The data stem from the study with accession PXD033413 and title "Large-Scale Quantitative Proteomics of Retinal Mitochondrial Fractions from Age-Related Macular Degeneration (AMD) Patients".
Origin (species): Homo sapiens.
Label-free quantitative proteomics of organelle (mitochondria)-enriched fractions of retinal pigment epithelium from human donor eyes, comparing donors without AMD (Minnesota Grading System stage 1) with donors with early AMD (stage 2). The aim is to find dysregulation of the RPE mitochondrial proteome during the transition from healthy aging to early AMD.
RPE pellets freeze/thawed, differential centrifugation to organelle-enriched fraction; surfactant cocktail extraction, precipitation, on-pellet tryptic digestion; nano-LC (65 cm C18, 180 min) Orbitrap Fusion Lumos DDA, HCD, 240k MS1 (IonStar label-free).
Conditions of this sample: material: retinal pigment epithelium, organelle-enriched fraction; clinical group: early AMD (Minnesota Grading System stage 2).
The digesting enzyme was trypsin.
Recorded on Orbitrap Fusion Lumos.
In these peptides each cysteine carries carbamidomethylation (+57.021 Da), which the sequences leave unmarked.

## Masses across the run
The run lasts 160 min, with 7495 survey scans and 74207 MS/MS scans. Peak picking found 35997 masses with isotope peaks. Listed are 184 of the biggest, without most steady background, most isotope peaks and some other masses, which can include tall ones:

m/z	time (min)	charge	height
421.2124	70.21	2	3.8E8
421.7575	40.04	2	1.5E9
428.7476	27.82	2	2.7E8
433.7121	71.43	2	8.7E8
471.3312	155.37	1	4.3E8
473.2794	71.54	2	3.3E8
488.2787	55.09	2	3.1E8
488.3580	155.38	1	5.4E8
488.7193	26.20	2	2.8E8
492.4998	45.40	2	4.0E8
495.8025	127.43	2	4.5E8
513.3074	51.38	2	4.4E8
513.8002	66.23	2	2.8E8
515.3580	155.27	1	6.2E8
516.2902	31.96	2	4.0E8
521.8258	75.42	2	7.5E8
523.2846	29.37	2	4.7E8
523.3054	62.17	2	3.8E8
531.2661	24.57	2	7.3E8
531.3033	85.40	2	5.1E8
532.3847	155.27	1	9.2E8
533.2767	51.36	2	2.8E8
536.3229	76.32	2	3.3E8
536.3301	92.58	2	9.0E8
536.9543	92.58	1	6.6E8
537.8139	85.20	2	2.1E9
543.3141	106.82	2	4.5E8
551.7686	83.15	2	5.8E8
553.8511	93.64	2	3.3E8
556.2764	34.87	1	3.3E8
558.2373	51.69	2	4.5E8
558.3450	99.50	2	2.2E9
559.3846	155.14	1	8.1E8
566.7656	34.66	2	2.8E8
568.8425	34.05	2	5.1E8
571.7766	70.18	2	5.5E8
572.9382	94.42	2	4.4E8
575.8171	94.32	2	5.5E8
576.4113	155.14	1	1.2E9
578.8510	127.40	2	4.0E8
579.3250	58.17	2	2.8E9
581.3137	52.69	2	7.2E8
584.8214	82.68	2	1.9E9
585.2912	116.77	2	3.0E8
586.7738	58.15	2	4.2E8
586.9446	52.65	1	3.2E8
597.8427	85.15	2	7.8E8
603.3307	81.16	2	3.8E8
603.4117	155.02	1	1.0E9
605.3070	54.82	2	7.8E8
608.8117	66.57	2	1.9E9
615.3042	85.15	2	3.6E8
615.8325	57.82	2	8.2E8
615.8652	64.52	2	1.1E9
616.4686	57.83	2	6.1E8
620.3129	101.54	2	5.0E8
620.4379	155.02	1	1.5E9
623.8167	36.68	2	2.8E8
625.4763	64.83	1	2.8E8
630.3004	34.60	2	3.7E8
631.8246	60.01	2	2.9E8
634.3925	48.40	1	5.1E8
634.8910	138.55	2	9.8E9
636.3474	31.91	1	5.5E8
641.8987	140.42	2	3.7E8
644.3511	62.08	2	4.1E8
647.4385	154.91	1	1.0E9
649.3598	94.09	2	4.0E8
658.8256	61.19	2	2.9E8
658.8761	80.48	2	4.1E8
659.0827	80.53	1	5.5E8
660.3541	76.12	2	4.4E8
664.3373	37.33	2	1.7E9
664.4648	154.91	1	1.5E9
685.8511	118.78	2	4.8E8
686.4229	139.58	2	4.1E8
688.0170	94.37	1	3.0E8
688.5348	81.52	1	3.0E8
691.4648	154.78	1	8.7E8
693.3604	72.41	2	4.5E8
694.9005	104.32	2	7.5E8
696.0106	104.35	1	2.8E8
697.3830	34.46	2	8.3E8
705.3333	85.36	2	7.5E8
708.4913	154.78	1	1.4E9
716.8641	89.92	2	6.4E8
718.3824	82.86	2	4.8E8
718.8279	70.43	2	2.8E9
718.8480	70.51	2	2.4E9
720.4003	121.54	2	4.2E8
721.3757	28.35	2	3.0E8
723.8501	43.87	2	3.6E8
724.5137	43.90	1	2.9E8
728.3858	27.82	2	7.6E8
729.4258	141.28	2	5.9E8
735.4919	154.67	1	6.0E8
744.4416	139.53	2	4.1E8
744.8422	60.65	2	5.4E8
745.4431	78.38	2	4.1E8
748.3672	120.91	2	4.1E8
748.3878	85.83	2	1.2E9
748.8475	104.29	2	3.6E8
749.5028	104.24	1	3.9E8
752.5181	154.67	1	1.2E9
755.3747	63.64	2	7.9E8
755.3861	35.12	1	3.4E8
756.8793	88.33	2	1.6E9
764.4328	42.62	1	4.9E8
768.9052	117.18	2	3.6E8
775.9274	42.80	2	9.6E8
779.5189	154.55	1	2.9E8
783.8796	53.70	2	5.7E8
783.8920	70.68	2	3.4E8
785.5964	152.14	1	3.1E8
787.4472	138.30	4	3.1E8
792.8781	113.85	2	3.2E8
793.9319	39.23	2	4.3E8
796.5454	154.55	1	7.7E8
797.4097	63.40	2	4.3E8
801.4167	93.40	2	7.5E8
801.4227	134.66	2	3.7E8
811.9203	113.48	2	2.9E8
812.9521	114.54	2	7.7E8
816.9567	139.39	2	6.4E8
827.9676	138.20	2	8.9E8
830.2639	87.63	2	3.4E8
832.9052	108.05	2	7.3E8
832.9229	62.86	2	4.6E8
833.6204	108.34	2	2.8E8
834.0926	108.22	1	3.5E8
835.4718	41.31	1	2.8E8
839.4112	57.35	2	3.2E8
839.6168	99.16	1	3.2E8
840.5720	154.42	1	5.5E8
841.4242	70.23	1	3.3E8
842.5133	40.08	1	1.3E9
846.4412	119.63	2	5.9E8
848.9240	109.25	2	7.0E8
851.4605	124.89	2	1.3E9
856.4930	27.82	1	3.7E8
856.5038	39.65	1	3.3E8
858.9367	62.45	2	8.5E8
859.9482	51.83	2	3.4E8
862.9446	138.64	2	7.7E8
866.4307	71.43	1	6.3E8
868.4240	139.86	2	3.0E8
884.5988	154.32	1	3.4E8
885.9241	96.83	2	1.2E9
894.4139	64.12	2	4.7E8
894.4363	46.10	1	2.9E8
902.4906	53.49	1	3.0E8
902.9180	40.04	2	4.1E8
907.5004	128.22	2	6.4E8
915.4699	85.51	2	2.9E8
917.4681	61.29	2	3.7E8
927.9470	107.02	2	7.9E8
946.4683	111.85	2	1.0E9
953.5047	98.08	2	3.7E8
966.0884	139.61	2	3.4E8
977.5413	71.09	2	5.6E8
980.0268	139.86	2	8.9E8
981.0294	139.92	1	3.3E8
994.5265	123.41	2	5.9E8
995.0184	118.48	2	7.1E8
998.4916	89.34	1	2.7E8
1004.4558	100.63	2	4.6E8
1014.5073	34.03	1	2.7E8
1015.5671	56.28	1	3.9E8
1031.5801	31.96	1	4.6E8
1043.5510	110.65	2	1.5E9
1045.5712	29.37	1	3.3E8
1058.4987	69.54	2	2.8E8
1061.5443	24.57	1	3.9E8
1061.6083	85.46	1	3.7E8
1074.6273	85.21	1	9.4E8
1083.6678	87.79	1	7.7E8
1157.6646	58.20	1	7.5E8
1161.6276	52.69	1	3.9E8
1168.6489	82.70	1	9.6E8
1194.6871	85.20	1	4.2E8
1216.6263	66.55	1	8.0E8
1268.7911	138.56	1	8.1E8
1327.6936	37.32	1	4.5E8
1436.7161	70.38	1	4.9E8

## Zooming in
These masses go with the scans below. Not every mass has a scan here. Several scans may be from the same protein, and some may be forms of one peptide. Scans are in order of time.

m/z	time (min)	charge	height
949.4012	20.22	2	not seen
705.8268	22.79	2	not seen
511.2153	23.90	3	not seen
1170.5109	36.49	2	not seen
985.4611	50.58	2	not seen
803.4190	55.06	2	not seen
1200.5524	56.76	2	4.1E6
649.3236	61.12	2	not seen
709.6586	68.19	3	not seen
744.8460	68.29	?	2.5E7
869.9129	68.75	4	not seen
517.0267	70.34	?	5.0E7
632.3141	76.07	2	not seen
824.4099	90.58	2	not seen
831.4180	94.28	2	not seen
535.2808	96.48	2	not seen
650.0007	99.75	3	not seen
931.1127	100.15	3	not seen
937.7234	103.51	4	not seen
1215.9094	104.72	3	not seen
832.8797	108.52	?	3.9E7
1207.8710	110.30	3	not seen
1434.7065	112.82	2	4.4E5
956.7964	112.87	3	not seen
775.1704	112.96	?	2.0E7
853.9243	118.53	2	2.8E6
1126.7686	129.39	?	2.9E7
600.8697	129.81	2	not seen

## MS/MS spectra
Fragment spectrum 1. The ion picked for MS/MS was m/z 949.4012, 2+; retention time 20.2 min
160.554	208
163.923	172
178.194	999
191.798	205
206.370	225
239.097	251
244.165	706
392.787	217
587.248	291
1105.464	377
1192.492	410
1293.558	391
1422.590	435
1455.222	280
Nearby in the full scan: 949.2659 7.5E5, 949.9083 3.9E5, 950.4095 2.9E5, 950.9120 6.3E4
Fragment matches: 244.165 y2, 1422.590 y13, 1192.492 y11, 1293.558 y12, 1105.464 y10, 587.248 b5-H2O
Potential peptides:
1. MSEKETSSGEDQESEPK, 90%
Protein: Rab effector MyRIP (MYRIP, Q8NFW9)

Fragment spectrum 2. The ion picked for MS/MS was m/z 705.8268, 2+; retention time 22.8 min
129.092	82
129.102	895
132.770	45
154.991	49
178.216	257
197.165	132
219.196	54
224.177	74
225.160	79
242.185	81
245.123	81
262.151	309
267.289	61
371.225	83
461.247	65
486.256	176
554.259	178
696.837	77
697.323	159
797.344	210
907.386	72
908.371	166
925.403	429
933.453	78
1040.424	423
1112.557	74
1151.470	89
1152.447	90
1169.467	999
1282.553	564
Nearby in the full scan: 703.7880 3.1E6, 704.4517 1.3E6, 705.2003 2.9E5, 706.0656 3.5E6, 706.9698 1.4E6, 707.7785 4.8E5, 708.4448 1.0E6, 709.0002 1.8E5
Fragment matches: 1169.467 y9, 1282.553 y10, 925.403 y7, 1040.424 y8, 262.151 y2, 797.344 y6, 554.259 y4, 486.256 b4, 908.371 y7-NH3, 697.323 precursor-NH3^2+, 1152.447 y9-NH3, 1151.470 y9-H2O, 371.225 b3, 242.185 b2, 245.123 y2-NH3, 225.160 b2-NH3, 224.177 b2-H2O, 907.386 y7-H2O
Potential peptides:
1. KLEDQNEYESR, 99%
Protein: Oxysterol-binding protein-related protein 9 (OSBPL9, Q96SU4)

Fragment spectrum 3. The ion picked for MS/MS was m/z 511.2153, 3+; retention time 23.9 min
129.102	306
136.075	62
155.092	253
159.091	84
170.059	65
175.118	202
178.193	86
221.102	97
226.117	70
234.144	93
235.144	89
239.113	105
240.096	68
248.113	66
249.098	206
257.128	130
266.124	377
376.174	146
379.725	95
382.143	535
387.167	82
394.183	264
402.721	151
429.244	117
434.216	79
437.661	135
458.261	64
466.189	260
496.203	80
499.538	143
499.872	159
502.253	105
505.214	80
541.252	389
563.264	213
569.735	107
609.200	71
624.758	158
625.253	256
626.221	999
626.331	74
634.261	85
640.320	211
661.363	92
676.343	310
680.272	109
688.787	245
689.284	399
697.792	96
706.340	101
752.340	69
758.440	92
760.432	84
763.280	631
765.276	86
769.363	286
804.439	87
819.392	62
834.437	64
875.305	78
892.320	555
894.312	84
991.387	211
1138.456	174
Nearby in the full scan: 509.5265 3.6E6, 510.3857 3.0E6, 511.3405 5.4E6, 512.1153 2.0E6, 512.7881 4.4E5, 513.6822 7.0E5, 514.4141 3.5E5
Fragment matches: 626.221 y4, 763.280 y5, 892.320 y6, 382.143 y5^2+, 689.284 y10-NH3^2+, 541.252 b4, 266.124 b2, 769.363 b6, 394.183 b3, 466.189 y3, 625.253 y9-NH3^2+, 688.787 y10-H2O^2+, 991.387 y7, 640.320 b5, 249.098 b2-NH3, 175.118 y1, 1138.456 y8, 624.758 y9-H2O^2+, 376.174 b3-H2O, 437.661 y6-H2O^2+, 569.735 y8^2+, 697.792 y10^2+, 496.203 y7^2+, 505.214 precursor-H2O^3+, 609.200 y4-NH3, 752.340 b6-NH3, 248.113 b2-H2O
Potential peptides:
1. HQQFVEHCCMR, 99%
Protein: Rab effector MyRIP (MYRIP, Q8NFW9)

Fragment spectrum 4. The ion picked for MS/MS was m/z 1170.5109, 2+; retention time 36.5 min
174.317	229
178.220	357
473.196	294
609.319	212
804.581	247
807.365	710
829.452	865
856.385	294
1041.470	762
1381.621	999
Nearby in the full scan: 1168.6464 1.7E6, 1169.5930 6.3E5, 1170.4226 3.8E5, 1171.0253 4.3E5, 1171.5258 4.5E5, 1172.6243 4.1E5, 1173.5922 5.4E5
Fragment matches: 1381.621 y12, 1041.470 y9, 807.365 y7, 473.196 b4
Potential peptides:
1. SEQQVEEEPGWPHPQSCSTK, 60%
2. something unlisted, 40%
Protein: Rab effector MyRIP (MYRIP, Q8NFW9), if the peptide is right

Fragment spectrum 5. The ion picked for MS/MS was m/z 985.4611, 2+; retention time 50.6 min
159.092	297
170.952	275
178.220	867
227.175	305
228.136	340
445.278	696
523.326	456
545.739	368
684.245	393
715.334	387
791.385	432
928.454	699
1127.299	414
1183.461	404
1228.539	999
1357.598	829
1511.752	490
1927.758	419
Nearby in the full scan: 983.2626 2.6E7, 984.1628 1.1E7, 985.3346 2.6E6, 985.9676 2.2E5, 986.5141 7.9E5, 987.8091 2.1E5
Fragment matches: 1228.539 y12, 1357.598 y13, 928.454 y9, 791.385 y8, 227.175 b2, 159.092 imm(W)
Potential peptides:
1. ILEAWEANDHTQAAGGMR, 90%
Protein: Serine/threonine-protein phosphatase 6 regulatory subunit 2 (PPP6R2, O75170)

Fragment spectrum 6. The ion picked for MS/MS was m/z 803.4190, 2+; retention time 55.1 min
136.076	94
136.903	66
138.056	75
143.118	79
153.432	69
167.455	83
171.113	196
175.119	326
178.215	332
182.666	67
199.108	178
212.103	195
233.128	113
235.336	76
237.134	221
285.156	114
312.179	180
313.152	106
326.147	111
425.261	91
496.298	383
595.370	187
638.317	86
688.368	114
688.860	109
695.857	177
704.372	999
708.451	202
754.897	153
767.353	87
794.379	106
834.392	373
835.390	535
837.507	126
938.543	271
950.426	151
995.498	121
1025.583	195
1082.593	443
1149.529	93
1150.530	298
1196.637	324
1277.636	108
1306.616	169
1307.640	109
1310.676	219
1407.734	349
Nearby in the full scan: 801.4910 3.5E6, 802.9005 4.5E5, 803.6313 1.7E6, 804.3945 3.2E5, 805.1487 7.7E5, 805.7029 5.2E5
Fragment matches: 704.372 y13^2+, 1082.593 y10, 496.298 y4, 1407.734 y13, 175.119 y1, 1196.637 y11, 938.543 y8, 1310.676 y12, 708.451 y6, 171.113 a2, 212.103 int. PN, 1025.583 y9, 595.370 y5, 312.179 y2, 199.108 b2, 695.857 y13-NH3^2+, 754.897 y14^2+, 837.507 y7, 326.147 int. PNN, 1277.636 b13-NH3, 313.152 int. TPN, 425.261 y3
Potential peptides:
1. PTPNNGSTELVALHR, 99%
Protein: Endoplasmic reticulum transmembrane helix translocase (ATP13A1, Q9HD20)

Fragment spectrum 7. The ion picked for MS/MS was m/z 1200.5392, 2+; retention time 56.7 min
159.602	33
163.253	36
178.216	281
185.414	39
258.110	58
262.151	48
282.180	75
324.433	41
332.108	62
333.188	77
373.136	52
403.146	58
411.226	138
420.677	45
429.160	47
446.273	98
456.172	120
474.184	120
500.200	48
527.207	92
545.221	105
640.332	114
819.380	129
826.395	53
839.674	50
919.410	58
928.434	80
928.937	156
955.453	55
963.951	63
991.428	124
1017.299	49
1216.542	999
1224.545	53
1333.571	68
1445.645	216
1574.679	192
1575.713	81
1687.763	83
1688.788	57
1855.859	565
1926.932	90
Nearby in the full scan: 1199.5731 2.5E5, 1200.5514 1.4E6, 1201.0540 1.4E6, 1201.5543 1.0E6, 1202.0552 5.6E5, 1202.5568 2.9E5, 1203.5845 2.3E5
Fragment matches: 1216.542 y11, 1855.859 y17, 1445.645 y13, 1574.679 y14, 928.937 y17^2+ iso1, 411.226 int. PALE, 819.380 y7, 991.428 y9, 456.172 b5-H2O, 474.184 b5, 640.332 int. PALETQ, 545.221 b6, 446.273 y4, 527.207 b6-H2O, 1926.932 y18, 1687.763 y15, 928.434 y17^2+, 333.188 y3, 282.180 int. PAL, 963.951 y18^2+, 332.108 b3, 403.146 b4, 258.110 int. DAA, 955.453 b10, 826.395 b9, 373.136 int. DDAA, 262.151 y2
Potential peptides:
1. TDDAAAPALETQPQGDEEDIASR, 99%
Protein: SPARC-related modular calcium-binding protein 2 (SMOC2, Q9H3U7)

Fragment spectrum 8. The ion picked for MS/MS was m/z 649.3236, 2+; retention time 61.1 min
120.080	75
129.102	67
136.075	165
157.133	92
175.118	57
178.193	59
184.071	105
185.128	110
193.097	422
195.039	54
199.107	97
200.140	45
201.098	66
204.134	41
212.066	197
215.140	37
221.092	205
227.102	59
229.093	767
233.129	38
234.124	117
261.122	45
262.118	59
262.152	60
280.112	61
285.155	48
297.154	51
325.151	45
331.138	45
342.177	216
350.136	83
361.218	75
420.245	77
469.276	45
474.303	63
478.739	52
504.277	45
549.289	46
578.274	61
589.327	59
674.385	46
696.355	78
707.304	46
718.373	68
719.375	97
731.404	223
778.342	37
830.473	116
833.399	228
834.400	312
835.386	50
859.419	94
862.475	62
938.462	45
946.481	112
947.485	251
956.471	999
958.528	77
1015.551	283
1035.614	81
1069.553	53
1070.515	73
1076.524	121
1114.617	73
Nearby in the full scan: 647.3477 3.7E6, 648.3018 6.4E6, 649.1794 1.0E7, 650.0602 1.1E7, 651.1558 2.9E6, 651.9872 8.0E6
Fragment matches: 956.471 y8, 229.093 b2, 342.177 b3, 212.066 b2-NH3, 136.075 imm(Y), 859.419 y7, 696.355 y6, 120.080 imm(F), 129.102 y1-H2O, 201.098 a2, 1069.553 y9, 478.739 y8^2+, 549.289 y5, 938.462 y8-H2O, 325.151 b3-NH3, 200.140 y2-H2O
Potential peptides:
1. NNIPYFE(+14.02)TSAK, 45%
2. something unlisted, 55%
Protein: Ras-related protein Rab-7a (RAB7A, P51149), if the peptide is right

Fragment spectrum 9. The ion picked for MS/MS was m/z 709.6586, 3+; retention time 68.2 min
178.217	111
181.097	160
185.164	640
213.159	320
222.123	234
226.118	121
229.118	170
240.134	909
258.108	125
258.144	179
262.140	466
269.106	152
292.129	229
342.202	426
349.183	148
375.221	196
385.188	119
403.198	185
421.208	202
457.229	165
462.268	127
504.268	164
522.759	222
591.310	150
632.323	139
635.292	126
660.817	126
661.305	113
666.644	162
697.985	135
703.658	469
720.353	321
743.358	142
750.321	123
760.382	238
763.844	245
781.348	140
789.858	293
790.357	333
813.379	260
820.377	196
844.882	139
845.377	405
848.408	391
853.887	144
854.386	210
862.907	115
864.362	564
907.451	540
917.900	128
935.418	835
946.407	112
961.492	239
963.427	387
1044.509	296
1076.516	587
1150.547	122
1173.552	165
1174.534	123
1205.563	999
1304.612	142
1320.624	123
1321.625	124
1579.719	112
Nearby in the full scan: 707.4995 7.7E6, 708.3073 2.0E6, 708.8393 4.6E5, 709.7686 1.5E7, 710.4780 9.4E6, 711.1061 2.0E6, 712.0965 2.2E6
Fragment matches: 240.134 b2-H2O, 935.418 y14^2+, 907.451 y7, 703.658 precursor-H2O^3+, 262.140 y2, 845.377 y13-NH3^2+, 790.357 y12^2+ iso1, 1044.509 y8, 789.858 y12^2+, 760.382 y6, 292.129 int. YQ, 522.759 y8^2+, 854.386 y13^2+ iso1, 421.208 b3, 375.221 y3, 403.198 b3-H2O, 258.144 b2, 229.118 int. LD, 1173.552 y9, 504.268 y4, 666.644 y15^3+, 853.887 y13^2+, 743.358 y6-NH3, 781.348 y12-NH3^2+, 844.882 y13-H2O^2+, 632.323 y5, 660.817 y10^2+, 258.108 int. QE, 1321.625 y10 iso1, 1320.624 y10
Potential peptides:
1. EKYQEEFEHFQQELDK, 99%
Protein: Protein ERGIC-53 (LMAN1, P49257)

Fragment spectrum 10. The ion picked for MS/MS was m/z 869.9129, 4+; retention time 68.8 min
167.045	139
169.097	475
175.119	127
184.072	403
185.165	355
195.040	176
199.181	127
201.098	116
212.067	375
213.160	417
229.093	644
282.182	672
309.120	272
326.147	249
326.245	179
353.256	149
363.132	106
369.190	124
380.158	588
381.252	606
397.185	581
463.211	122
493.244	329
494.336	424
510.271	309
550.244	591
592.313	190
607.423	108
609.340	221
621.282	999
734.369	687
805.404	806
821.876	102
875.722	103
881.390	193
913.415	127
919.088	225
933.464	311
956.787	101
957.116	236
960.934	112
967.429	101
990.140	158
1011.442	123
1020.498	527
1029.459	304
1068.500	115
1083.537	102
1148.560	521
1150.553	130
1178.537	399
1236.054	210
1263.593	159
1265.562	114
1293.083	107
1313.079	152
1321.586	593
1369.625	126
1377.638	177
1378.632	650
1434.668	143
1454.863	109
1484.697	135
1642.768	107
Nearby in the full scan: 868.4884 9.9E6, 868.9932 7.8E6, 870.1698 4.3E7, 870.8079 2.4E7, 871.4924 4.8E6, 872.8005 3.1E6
Fragment matches: 621.282 y5, 805.404 y7, 734.369 y6, 282.182 int. PAI, 229.093 b2, 381.252 int. PAIV, 1321.586 y24^2+, 550.244 y4, 380.158 b4-NH3, 397.185 b4, 1020.498 y9, 1148.560 y11, 169.097 int. PA, 494.336 int. PAIVI, 213.160 int. IV, 1178.537 y21^2+, 212.067 b2-NH3, 185.165 int. IV-CO, 493.244 b5-NH3, 933.464 y8, 510.271 b5, 1029.459 y18^2+, 309.120 b3-NH3, 326.147 b3, 957.116 y26^3+ iso1, 919.088 y25^3+, 609.340 b6, 1236.054 y22^2+, 881.390 y24^3+, 592.313 b6-NH3, 326.245 int. IVI, 1377.638 y13, 1263.593 y12, 1313.079 y24-NH3^2+, 1434.668 y26^2+, 175.119 y1, 1369.625 y25-NH3^2+, 369.190 a4, 463.211 y3, 201.098 a2, 960.934 y17^2+, 607.423 int. PAIVII, 1642.768 y15, 1293.083 y23^2+, 1083.537 y30^3+, 821.876 y15^2+, 956.787 y26^3+
Potential peptides:
1. NNPAIVIIGNN(+0.98)GQIHYDHQNDGASQALASCQR, 95%
Protein: Protein ERGIC-53 (LMAN1, P49257)

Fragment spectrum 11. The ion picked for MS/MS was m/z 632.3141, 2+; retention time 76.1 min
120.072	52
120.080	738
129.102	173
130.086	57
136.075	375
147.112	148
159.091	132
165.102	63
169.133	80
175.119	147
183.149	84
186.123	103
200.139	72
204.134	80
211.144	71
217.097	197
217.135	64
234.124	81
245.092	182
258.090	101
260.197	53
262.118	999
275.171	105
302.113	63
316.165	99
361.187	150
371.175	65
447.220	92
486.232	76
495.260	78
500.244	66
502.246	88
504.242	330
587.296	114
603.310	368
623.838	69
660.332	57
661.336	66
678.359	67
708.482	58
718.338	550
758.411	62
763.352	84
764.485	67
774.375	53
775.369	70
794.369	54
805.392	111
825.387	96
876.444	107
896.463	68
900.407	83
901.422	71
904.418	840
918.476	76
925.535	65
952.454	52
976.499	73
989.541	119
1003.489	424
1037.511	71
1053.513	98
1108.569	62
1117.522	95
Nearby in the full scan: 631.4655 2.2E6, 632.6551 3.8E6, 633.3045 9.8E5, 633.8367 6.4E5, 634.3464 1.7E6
Fragment matches: nothing assigned
Potential peptides: unassigned
A peptide near this m/z would explain some peaks: FNVWDVGGQDK, charge 2, m/z 632.80; its peaks: 147.112 y1, 262.118 b2, 361.187 b3, 447.220 y4, 504.242 y5, 603.310 y6, 718.338 y7, 904.418 y8, 1003.489 y9, 1117.522 y10

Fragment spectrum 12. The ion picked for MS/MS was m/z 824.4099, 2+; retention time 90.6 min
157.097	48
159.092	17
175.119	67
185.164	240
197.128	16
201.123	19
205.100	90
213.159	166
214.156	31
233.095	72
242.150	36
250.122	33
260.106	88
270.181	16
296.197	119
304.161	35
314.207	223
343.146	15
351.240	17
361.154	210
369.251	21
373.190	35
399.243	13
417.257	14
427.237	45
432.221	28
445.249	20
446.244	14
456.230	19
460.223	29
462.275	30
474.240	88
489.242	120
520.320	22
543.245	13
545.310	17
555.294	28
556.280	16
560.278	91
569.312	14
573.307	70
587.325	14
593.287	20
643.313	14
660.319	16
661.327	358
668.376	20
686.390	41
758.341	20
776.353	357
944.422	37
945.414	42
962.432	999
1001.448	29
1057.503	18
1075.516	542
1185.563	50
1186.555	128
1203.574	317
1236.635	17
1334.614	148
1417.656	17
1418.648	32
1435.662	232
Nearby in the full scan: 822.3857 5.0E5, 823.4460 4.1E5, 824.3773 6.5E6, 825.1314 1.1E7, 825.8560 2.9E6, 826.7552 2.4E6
Fragment matches: 962.432 y8, 1075.516 y9, 661.327 y6, 776.353 y7, 1203.574 y10, 185.164 a2, 1435.662 y12, 314.207 b3, 361.154 int. TMQ, 213.159 b2, 1334.614 y11, 1186.555 y10-NH3, 489.242 y4, 296.197 b3-H2O, 560.278 y5, 205.100 int. TM-CO, 260.106 int. MQ, 474.240 int. TMQI, 233.095 int. TM, 573.307 b5, 175.119 y1, 1185.563 y10-H2O, 427.237 b4-H2O, 945.414 y8-NH3, 686.390 b6, 944.422 y8-H2O, 242.150 int. QI, 373.190 int. MQI, 304.161 y2, 1418.648 y12-NH3, 214.156 int. QI-CO, 460.223 int. VTMQ, 555.294 b5-H2O, 432.221 y3, 445.249 b4, 758.341 y7-H2O, 593.287 y10-H2O^2+, 668.376 b6-H2O, 201.123 int. VT, 1057.503 y9-H2O, 545.310 a5, 1417.656 y12-H2O, 159.092 imm(W), 556.280 b5-NH3, 343.146 int. TMQ-H2O, 643.313 y6-H2O
Potential peptides:
1. LVTMQIWDTAGQER, 99%
Protein: Ras-related protein Rab-7a (RAB7A, P51149)

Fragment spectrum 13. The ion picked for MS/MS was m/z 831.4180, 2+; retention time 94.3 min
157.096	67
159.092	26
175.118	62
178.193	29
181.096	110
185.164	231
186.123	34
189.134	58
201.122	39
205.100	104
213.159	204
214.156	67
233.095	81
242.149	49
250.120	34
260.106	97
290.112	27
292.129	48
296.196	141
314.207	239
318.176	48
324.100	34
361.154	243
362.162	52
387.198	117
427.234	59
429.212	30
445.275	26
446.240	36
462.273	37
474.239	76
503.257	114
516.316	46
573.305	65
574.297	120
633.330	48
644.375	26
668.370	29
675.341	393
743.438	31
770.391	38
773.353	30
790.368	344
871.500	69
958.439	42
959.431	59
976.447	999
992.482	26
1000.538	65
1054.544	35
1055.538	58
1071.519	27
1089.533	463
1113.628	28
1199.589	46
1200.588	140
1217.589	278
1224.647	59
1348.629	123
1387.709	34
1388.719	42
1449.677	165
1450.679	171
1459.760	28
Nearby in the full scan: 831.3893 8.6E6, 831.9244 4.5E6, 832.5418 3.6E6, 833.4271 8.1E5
Relative to scan 12, the neutral mass is about 14.02 Da heavier. Shared peaks include scan 12's b2, b3, b5 and y1. Shifted by that mass: scan 12's y2 to 318.176, y3 to 446.240, y4 to 503.257, y5 to 574.297, y6 to 675.341.
Fragment matches: 976.447 y8, 1089.533 y9, 675.341 y6, 790.368 y7, 1217.589 y10, 361.154 int. TMQ, 314.207 b3, 185.164 a2, 213.159 b2, 1450.679 y12 iso1, 1449.677 y12, 296.196 b3-H2O, 1348.629 y11, 574.297 y5, 503.257 y4, 205.100 int. TM-CO, 260.106 int. MQ, 233.095 int. TM, 474.239 int. TMQI, 214.156 int. QI-CO, 573.305 b5, 175.118 y1, 427.234 b4-H2O, 242.149 int. QI, 318.176 y2, 958.439 y8-H2O, 201.122 int. VT, 446.240 y3, 429.212 y3-NH3, 1071.519 b9-NH3, 159.092 imm(W)
Potential peptides:
1. LVTMQIWDTAGQE(+14.02)R, 65%
2. LVTMQIWDTAGQER(+14.02), 25%
Positional isomers that this scan does not fully resolve.
Protein: Ras-related protein Rab-7a (RAB7A, P51149)

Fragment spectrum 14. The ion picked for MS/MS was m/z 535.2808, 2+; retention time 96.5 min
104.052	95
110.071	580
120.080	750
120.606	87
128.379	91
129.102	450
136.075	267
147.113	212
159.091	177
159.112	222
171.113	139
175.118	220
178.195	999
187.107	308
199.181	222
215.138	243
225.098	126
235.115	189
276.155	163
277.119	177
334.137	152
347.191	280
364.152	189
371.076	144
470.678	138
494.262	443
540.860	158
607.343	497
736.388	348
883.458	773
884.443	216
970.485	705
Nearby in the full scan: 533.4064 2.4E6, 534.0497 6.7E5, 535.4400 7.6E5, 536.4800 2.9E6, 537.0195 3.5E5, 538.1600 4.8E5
Fragment matches: nothing assigned
Potential peptides: no confident match

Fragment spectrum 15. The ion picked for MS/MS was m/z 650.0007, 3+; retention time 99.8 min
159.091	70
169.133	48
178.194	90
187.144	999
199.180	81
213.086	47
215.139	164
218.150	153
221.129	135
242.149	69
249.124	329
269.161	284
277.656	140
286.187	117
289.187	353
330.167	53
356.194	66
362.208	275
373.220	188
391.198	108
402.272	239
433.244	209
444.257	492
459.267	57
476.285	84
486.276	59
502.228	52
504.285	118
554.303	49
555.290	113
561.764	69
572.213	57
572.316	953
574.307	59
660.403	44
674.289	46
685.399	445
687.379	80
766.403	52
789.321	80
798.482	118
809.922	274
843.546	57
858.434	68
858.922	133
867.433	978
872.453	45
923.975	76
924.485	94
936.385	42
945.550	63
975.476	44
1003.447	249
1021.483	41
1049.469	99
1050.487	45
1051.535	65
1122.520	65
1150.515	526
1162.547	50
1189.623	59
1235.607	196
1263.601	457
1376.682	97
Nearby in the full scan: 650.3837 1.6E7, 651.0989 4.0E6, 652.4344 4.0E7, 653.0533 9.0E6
Fragment matches: 187.144 a2, 867.433 y14^2+, 572.316 y5, 1150.515 b9, 444.257 y4, 1263.601 b10, 685.399 y6, 269.161 y2-NH3, 809.922 y13^2+, 1003.447 b8, 1235.607 a10, 373.220 y3, 215.139 b2, 277.656 y5-H2O^2+, 858.922 y14-NH3^2+, 798.482 y7, 286.187 y2, 555.290 y5-NH3, 1376.682 b11, 923.975 y15^2+, 159.091 imm(W), 242.149 int. IQ, 858.434 y14-H2O^2+, 356.194 y3-NH3, 1122.520 a9, 945.550 y8, 1189.623 y10, 330.167 b3, 502.228 b8^2+, 766.403 y12^2+, 554.303 y5-H2O
Potential peptides:
1. TLDSWRDEFLIQASPR(+14.02), 90%
Protein: Ras-related protein Rab-7a (RAB7A, P51149)

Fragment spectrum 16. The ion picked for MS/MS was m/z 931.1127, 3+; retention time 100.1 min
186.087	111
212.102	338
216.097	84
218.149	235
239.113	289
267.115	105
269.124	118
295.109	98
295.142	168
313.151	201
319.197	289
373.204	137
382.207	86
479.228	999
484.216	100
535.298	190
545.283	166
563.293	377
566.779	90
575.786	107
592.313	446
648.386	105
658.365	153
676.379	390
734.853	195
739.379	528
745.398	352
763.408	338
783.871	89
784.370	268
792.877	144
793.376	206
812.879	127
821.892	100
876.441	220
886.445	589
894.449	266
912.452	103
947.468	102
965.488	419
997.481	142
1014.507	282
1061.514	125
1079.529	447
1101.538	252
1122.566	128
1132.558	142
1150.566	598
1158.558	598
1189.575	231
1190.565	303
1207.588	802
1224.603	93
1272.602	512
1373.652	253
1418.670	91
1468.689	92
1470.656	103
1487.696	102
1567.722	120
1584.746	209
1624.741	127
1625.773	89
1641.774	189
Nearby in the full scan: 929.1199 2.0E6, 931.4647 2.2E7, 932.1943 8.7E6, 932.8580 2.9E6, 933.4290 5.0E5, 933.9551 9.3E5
Fragment matches: 479.228 y4, 1207.588 b13, 1150.566 b12, 1158.558 y10, 886.445 y7, 739.379 y6, 1272.602 y11, 1079.529 b11, 592.313 y5, 965.488 b10, 676.379 b7, 563.293 b6, 745.398 b8-H2O, 763.408 b8, 212.102 int. PN, 1190.565 b13-NH3, 319.197 y3, 239.113 b2, 1014.507 y8, 784.370 y14-NH3^2+, 894.449 b9, 1373.652 y12, 1101.538 y9, 218.149 y2, 1189.575 b13-H2O, 876.441 b9-H2O, 1584.746 y14, 793.376 y14^2+ iso1, 313.151 int. PNT, 535.298 a6, 1641.774 y15, 295.142 int. FF, 545.283 b6-H2O, 658.365 b7-H2O, 792.877 y14^2+, 997.481 y8-NH3, 1132.558 b12-H2O, 373.204 b8-H2O^2+, 1122.566 a12, 812.879 y15-NH3^2+, 1624.741 y15-NH3, 1061.514 b11-H2O, 1567.722 y14-NH3, 269.124 int. GPN, 186.087 int. AN, 575.786 b12^2+, 648.386 a7, 1470.656 y13-NH3, 947.468 b10-H2O, 1487.696 y13, 484.216 int. PNTNG, 566.779 b12-H2O^2+, 783.871 y14-H2O^2+, 382.207 b8^2+, 216.097 int. NT
Potential peptides:
1. HTGPGILSMANAGPNTNGSQFFICTAK, 99%
Protein: Peptidyl-prolyl cis-trans isomerase A (PPIA, P62937)

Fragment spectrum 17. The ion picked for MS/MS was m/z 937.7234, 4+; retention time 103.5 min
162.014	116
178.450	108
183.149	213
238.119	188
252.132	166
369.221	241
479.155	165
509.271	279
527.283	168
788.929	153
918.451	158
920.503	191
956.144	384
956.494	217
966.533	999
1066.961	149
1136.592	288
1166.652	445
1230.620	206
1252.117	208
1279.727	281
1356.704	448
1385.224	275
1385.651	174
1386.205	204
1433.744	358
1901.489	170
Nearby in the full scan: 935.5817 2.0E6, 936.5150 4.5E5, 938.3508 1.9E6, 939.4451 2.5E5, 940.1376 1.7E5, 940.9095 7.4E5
Fragment matches: 966.533 y9, 1166.652 y11, 1279.727 y12, 509.271 b6-H2O, 369.221 y3, 1252.117 y22^2+, 238.119 b3-H2O, 527.283 b6
Potential peptides:
1. GTPLGTPATSPPPAPLCHSDDYVHISLPQATVTPPR, 60%
2. something unlisted, 40%
Protein: Hamartin (TSC1, Q92574), if the peptide is right

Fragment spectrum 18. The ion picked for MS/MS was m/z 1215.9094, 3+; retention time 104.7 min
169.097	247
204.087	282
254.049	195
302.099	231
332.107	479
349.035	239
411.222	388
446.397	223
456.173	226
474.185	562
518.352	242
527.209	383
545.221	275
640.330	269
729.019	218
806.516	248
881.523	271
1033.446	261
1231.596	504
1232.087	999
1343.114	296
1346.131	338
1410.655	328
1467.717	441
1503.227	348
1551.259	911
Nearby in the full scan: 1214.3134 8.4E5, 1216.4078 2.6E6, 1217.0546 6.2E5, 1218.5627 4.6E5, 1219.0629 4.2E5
Compared with scan 7, this peptide measures about 1245.64 Da heavier. Shared peaks include that scan's b3, b5 and b6. Shifted by that mass, divided by the ion's charge: scan 7's y17^2+ to 1551.259 (y27^2+ here).
Fragment matches: 1232.087 y21^2+ iso1, 1551.259 y27^2+, 474.185 b5, 1231.596 y21^2+, 332.107 b3, 411.222 int. PALE, 527.209 b6-H2O, 1346.131 y23^2+, 1410.655 y24^2+, 545.221 b6, 640.330 int. PALETQ, 169.097 int. AP, 302.099 int. DDA, 456.173 b5-H2O
Potential peptides:
1. TDDAAAPALETQPQGDEEDIASRYPTLWTEQVK, 60%
2. something unlisted, 40%
Protein: SPARC-related modular calcium-binding protein 2 (SMOC2, Q9H3U7), if the peptide is right

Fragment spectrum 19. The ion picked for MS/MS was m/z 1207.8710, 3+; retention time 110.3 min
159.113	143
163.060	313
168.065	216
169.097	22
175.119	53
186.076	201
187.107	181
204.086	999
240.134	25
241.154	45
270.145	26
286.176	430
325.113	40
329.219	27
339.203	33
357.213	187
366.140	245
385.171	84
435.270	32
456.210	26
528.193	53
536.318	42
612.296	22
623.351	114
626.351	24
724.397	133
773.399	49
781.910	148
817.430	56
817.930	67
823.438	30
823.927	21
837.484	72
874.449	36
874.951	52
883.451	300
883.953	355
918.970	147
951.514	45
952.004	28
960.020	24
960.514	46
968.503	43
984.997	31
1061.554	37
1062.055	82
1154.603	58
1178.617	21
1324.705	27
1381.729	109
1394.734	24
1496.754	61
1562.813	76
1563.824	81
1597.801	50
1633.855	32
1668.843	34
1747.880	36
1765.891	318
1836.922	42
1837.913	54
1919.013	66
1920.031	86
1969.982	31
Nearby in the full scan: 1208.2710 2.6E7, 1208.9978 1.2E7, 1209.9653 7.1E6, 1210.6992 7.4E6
Fragment matches: 204.086 oxonium HexNAc, 286.176 b3, 366.140 oxonium HexHexNAc, 168.065 oxonium HexNAc-2H2O, 186.076 oxonium HexNAc-H2O, 357.213 b4, 187.107 b2, 781.910 y15^2+, 159.113 a2, 724.397 y6, 623.351 y5, 1920.031 Y0 iso1, 385.171 int. PATD, 1062.055 Y1^2+ iso1, 1563.824 y15 iso1, 1562.813 y15, 837.484 y7, 817.930 y16^2+ iso1, 1919.013 Y0, 817.430 y16^2+, 528.193 oxonium Hex2HexNAc, 175.119 y1, 773.399 y15-NH3^2+, 960.514 Y0^2+ iso1, 968.503 b11, 536.318 y4, 1061.554 Y1^2+, 339.203 b4-H2O, 435.270 y3, 1633.855 y16, 329.219 a4, 270.145 int. PAT, 240.134 int. APA, 626.351 b7, 1394.734 y13, 960.020 Y0^2+, 169.097 b2-H2O
Potential peptides:
1. SVVAPATDGGLN(+1702.58)LTSTFLR, 90%
Protein: Prostaglandin-H2 D-isomerase (PTGDS, P41222)

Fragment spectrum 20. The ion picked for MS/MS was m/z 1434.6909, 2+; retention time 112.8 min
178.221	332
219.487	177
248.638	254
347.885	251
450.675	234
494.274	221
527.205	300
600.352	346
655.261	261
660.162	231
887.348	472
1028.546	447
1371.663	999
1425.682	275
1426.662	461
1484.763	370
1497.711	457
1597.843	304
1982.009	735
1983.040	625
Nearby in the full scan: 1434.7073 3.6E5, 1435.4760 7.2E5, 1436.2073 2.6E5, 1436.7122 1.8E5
Fragment matches: 1371.663 y13, 1982.009 y19, 887.348 b7, 1497.711 b13, 1028.546 y10, 1484.763 y14, 600.352 y6, 1597.843 y15, 527.205 b4, 1425.682 precursor-H2O^2+, 655.261 b5
Potential peptides:
1. CQTHQTMPVTSILPMDVSQNPLASGR, 90%
Protein: Visual pigment-like receptor peropsin (RRH, O14718)

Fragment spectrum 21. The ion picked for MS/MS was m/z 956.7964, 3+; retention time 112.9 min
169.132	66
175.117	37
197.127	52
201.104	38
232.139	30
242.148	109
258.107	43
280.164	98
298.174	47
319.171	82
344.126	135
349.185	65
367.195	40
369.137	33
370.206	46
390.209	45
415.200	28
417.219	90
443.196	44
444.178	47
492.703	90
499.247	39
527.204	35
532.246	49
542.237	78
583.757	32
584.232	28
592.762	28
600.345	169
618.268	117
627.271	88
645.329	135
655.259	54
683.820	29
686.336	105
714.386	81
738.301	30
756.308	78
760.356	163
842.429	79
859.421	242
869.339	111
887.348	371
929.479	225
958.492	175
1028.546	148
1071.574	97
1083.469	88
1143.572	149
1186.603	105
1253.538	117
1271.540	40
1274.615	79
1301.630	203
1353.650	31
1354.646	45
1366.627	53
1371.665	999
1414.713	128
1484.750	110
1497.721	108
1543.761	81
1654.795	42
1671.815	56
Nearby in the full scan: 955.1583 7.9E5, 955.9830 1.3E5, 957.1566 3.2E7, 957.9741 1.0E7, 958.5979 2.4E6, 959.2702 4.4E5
The same neutral mass as scan 20, at another charge and at about the same time. Recurring here: scan 20's b4, b5, b7, b13, y6, y10, y13 and y14.
Fragment matches: 1371.665 y13, 887.348 b7, 929.479 y9, 600.345 y6, 1143.572 y11, 1028.546 y10, 344.126 int. PMD, 1253.538 b11-H2O, 869.339 b7-H2O, 1484.750 y14, 1497.721 b13, 686.336 y13^2+, 280.164 int. PVT-H2O, 492.703 b8^2+, 627.271 b11-H2O^2+, 1083.469 b9, 319.171 y3, 714.386 y7, 1274.615 y12, 756.308 b6, 542.237 b9^2+, 169.132 int. PV-CO, 349.185 y7-NH3^2+, 655.259 b5, 1366.627 b12-H2O, 197.127 int. PV, 444.178 b7^2+, 298.174 int. PVT, 1354.646 y13-NH3, 390.209 y4, 443.196 int. PMDV, 1271.540 b11, 175.117 y1, 527.204 b4, 583.757 b10-H2O^2+, 1353.650 y13-H2O, 738.301 b6-H2O, 232.139 y2, 683.820 b12-H2O^2+, 592.762 b10^2+
Potential peptides:
1. CQTHQTMPVTSILPMDVSQNPLASGR, 99%
Protein: Visual pigment-like receptor peropsin (RRH, O14718)
Further peaks fit a co-eluting peptide: LQQELDDLVVDLDNQR, charge 2, m/z 956.98; its peaks: 242.148 b2, 370.206 b3, 417.219 y3, 499.247 b4, 532.246 y4, 645.329 y5, 760.356 y6, 859.421 y7, 958.492 y8, 1071.574 y9, 1186.603 y10, 1301.630 y11, 1414.713 y12, 1543.761 y13, 1671.815 y14

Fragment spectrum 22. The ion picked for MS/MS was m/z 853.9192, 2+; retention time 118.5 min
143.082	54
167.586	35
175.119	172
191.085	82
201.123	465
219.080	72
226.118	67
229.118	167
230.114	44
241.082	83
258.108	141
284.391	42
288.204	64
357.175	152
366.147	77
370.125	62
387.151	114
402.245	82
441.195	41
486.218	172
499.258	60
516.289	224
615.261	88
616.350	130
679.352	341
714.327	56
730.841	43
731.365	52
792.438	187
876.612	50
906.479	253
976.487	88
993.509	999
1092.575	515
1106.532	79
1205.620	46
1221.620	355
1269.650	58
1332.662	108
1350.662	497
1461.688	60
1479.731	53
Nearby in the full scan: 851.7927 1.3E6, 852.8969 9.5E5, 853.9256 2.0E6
Fragment matches: 993.509 y8, 1092.575 y9, 1350.662 y11, 201.123 a2, 1221.620 y10, 679.352 y5, 906.479 y7, 516.289 y4, 792.438 y6, 175.119 y1, 486.218 b4, 229.118 b2, 357.175 b3, 258.108 int. QE, 387.151 int. QEE, 1332.662 y11-H2O, 976.487 y8-NH3, 615.261 b5, 402.245 y3, 288.204 y2, 499.258 y4-NH3, 1461.688 y12-NH3, 714.327 b6, 230.114 int. QE-CO
Potential peptides:
1. DLQEEVSNLYNNIR, 99%
Protein: E3 UFM1-protein ligase 1 (UFL1, O94874)

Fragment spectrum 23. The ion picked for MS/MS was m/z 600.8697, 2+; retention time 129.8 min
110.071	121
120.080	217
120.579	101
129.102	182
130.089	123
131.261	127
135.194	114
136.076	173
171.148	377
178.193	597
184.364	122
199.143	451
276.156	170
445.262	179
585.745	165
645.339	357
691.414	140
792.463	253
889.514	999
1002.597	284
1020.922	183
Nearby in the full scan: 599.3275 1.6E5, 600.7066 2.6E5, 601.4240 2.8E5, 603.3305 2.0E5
Fragment matches: 889.514 y7, 199.143 b2, 171.148 a2, 1002.597 y8, 792.463 y6, 120.080 imm(F), 445.262 y7^2+, 691.414 y5
Potential peptides:
1. VVLPTFILE(+14.02)R, 30%
2. VVLPTFILER(+14.02), 10%
3. something unlisted, 60%
Positional isomers that this scan does not fully resolve.
Protein: Oxysterol-binding protein-related protein 9 (OSBPL9, Q96SU4), if the peptide is right

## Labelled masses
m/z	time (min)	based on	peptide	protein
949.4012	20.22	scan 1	MSEKETSSGEDQESEPK	MYRIP
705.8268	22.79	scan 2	KLEDQNEYESR	OSBPL9
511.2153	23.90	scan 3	HQQFVEHCCMR	MYRIP
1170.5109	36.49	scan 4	SEQQVEEEPGWPHPQSCSTK (uncertain)	MYRIP, if the peptide is right
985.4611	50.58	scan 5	ILEAWEANDHTQAAGGMR	PPP6R2
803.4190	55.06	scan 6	PTPNNGSTELVALHR	ATP13A1
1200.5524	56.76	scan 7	TDDAAAPALETQPQGDEEDIASR	SMOC2
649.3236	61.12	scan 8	NNIPYFE(+14.02)TSAK (only a guess)	RAB7A, if the peptide is right
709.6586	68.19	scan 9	EKYQEEFEHFQQELDK	LMAN1
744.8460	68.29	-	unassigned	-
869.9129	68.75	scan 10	NNPAIVIIGNN(+0.98)GQIHYDHQNDGASQALASCQR	LMAN1
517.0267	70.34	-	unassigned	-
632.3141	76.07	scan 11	unassigned	-
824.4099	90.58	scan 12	LVTMQIWDTAGQER	RAB7A
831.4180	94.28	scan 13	LVTMQIWDTAGQE(+14.02)R (site uncertain)	RAB7A
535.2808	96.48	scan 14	unassigned	-
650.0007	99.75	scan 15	TLDSWRDEFLIQASPR(+14.02)	RAB7A
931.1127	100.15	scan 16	HTGPGILSMANAGPNTNGSQFFICTAK	PPIA
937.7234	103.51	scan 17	GTPLGTPATSPPPAPLCHSDDYVHISLPQATVTPPR (uncertain)	TSC1, if the peptide is right
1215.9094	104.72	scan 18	TDDAAAPALETQPQGDEEDIASRYPTLWTEQVK (uncertain)	SMOC2, if the peptide is right
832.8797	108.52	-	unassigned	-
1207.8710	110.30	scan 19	SVVAPATDGGLN(+1702.58)LTSTFLR	PTGDS
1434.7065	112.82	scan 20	CQTHQTMPVTSILPMDVSQNPLASGR	RRH
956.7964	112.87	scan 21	CQTHQTMPVTSILPMDVSQNPLASGR	RRH
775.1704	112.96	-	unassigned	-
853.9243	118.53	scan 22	DLQEEVSNLYNNIR	UFL1
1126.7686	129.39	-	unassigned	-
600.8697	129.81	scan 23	VVLPTFILE(+14.02)R (only a guess)	OSBPL9, if the peptide is right

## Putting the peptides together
- Scans 1 and 3: 2 peptides of Rab effector MyRIP (MYRIP, Q8NFW9). These scans cover residues 56-66 and 594-610 of its 859 residues. Scan 4 may belong here too.
- Scans 9 and 10: 2 peptides of Protein ERGIC-53 (LMAN1, P49257). These scans cover residues 161-192 and 287-302 of its 510 residues.
- Scans 12, 13 and 15: 2 peptides of Ras-related protein Rab-7a (RAB7A, P51149). These scans cover residues 56-69 and 98-113 of its 207 residues. Scan 8 may belong here too.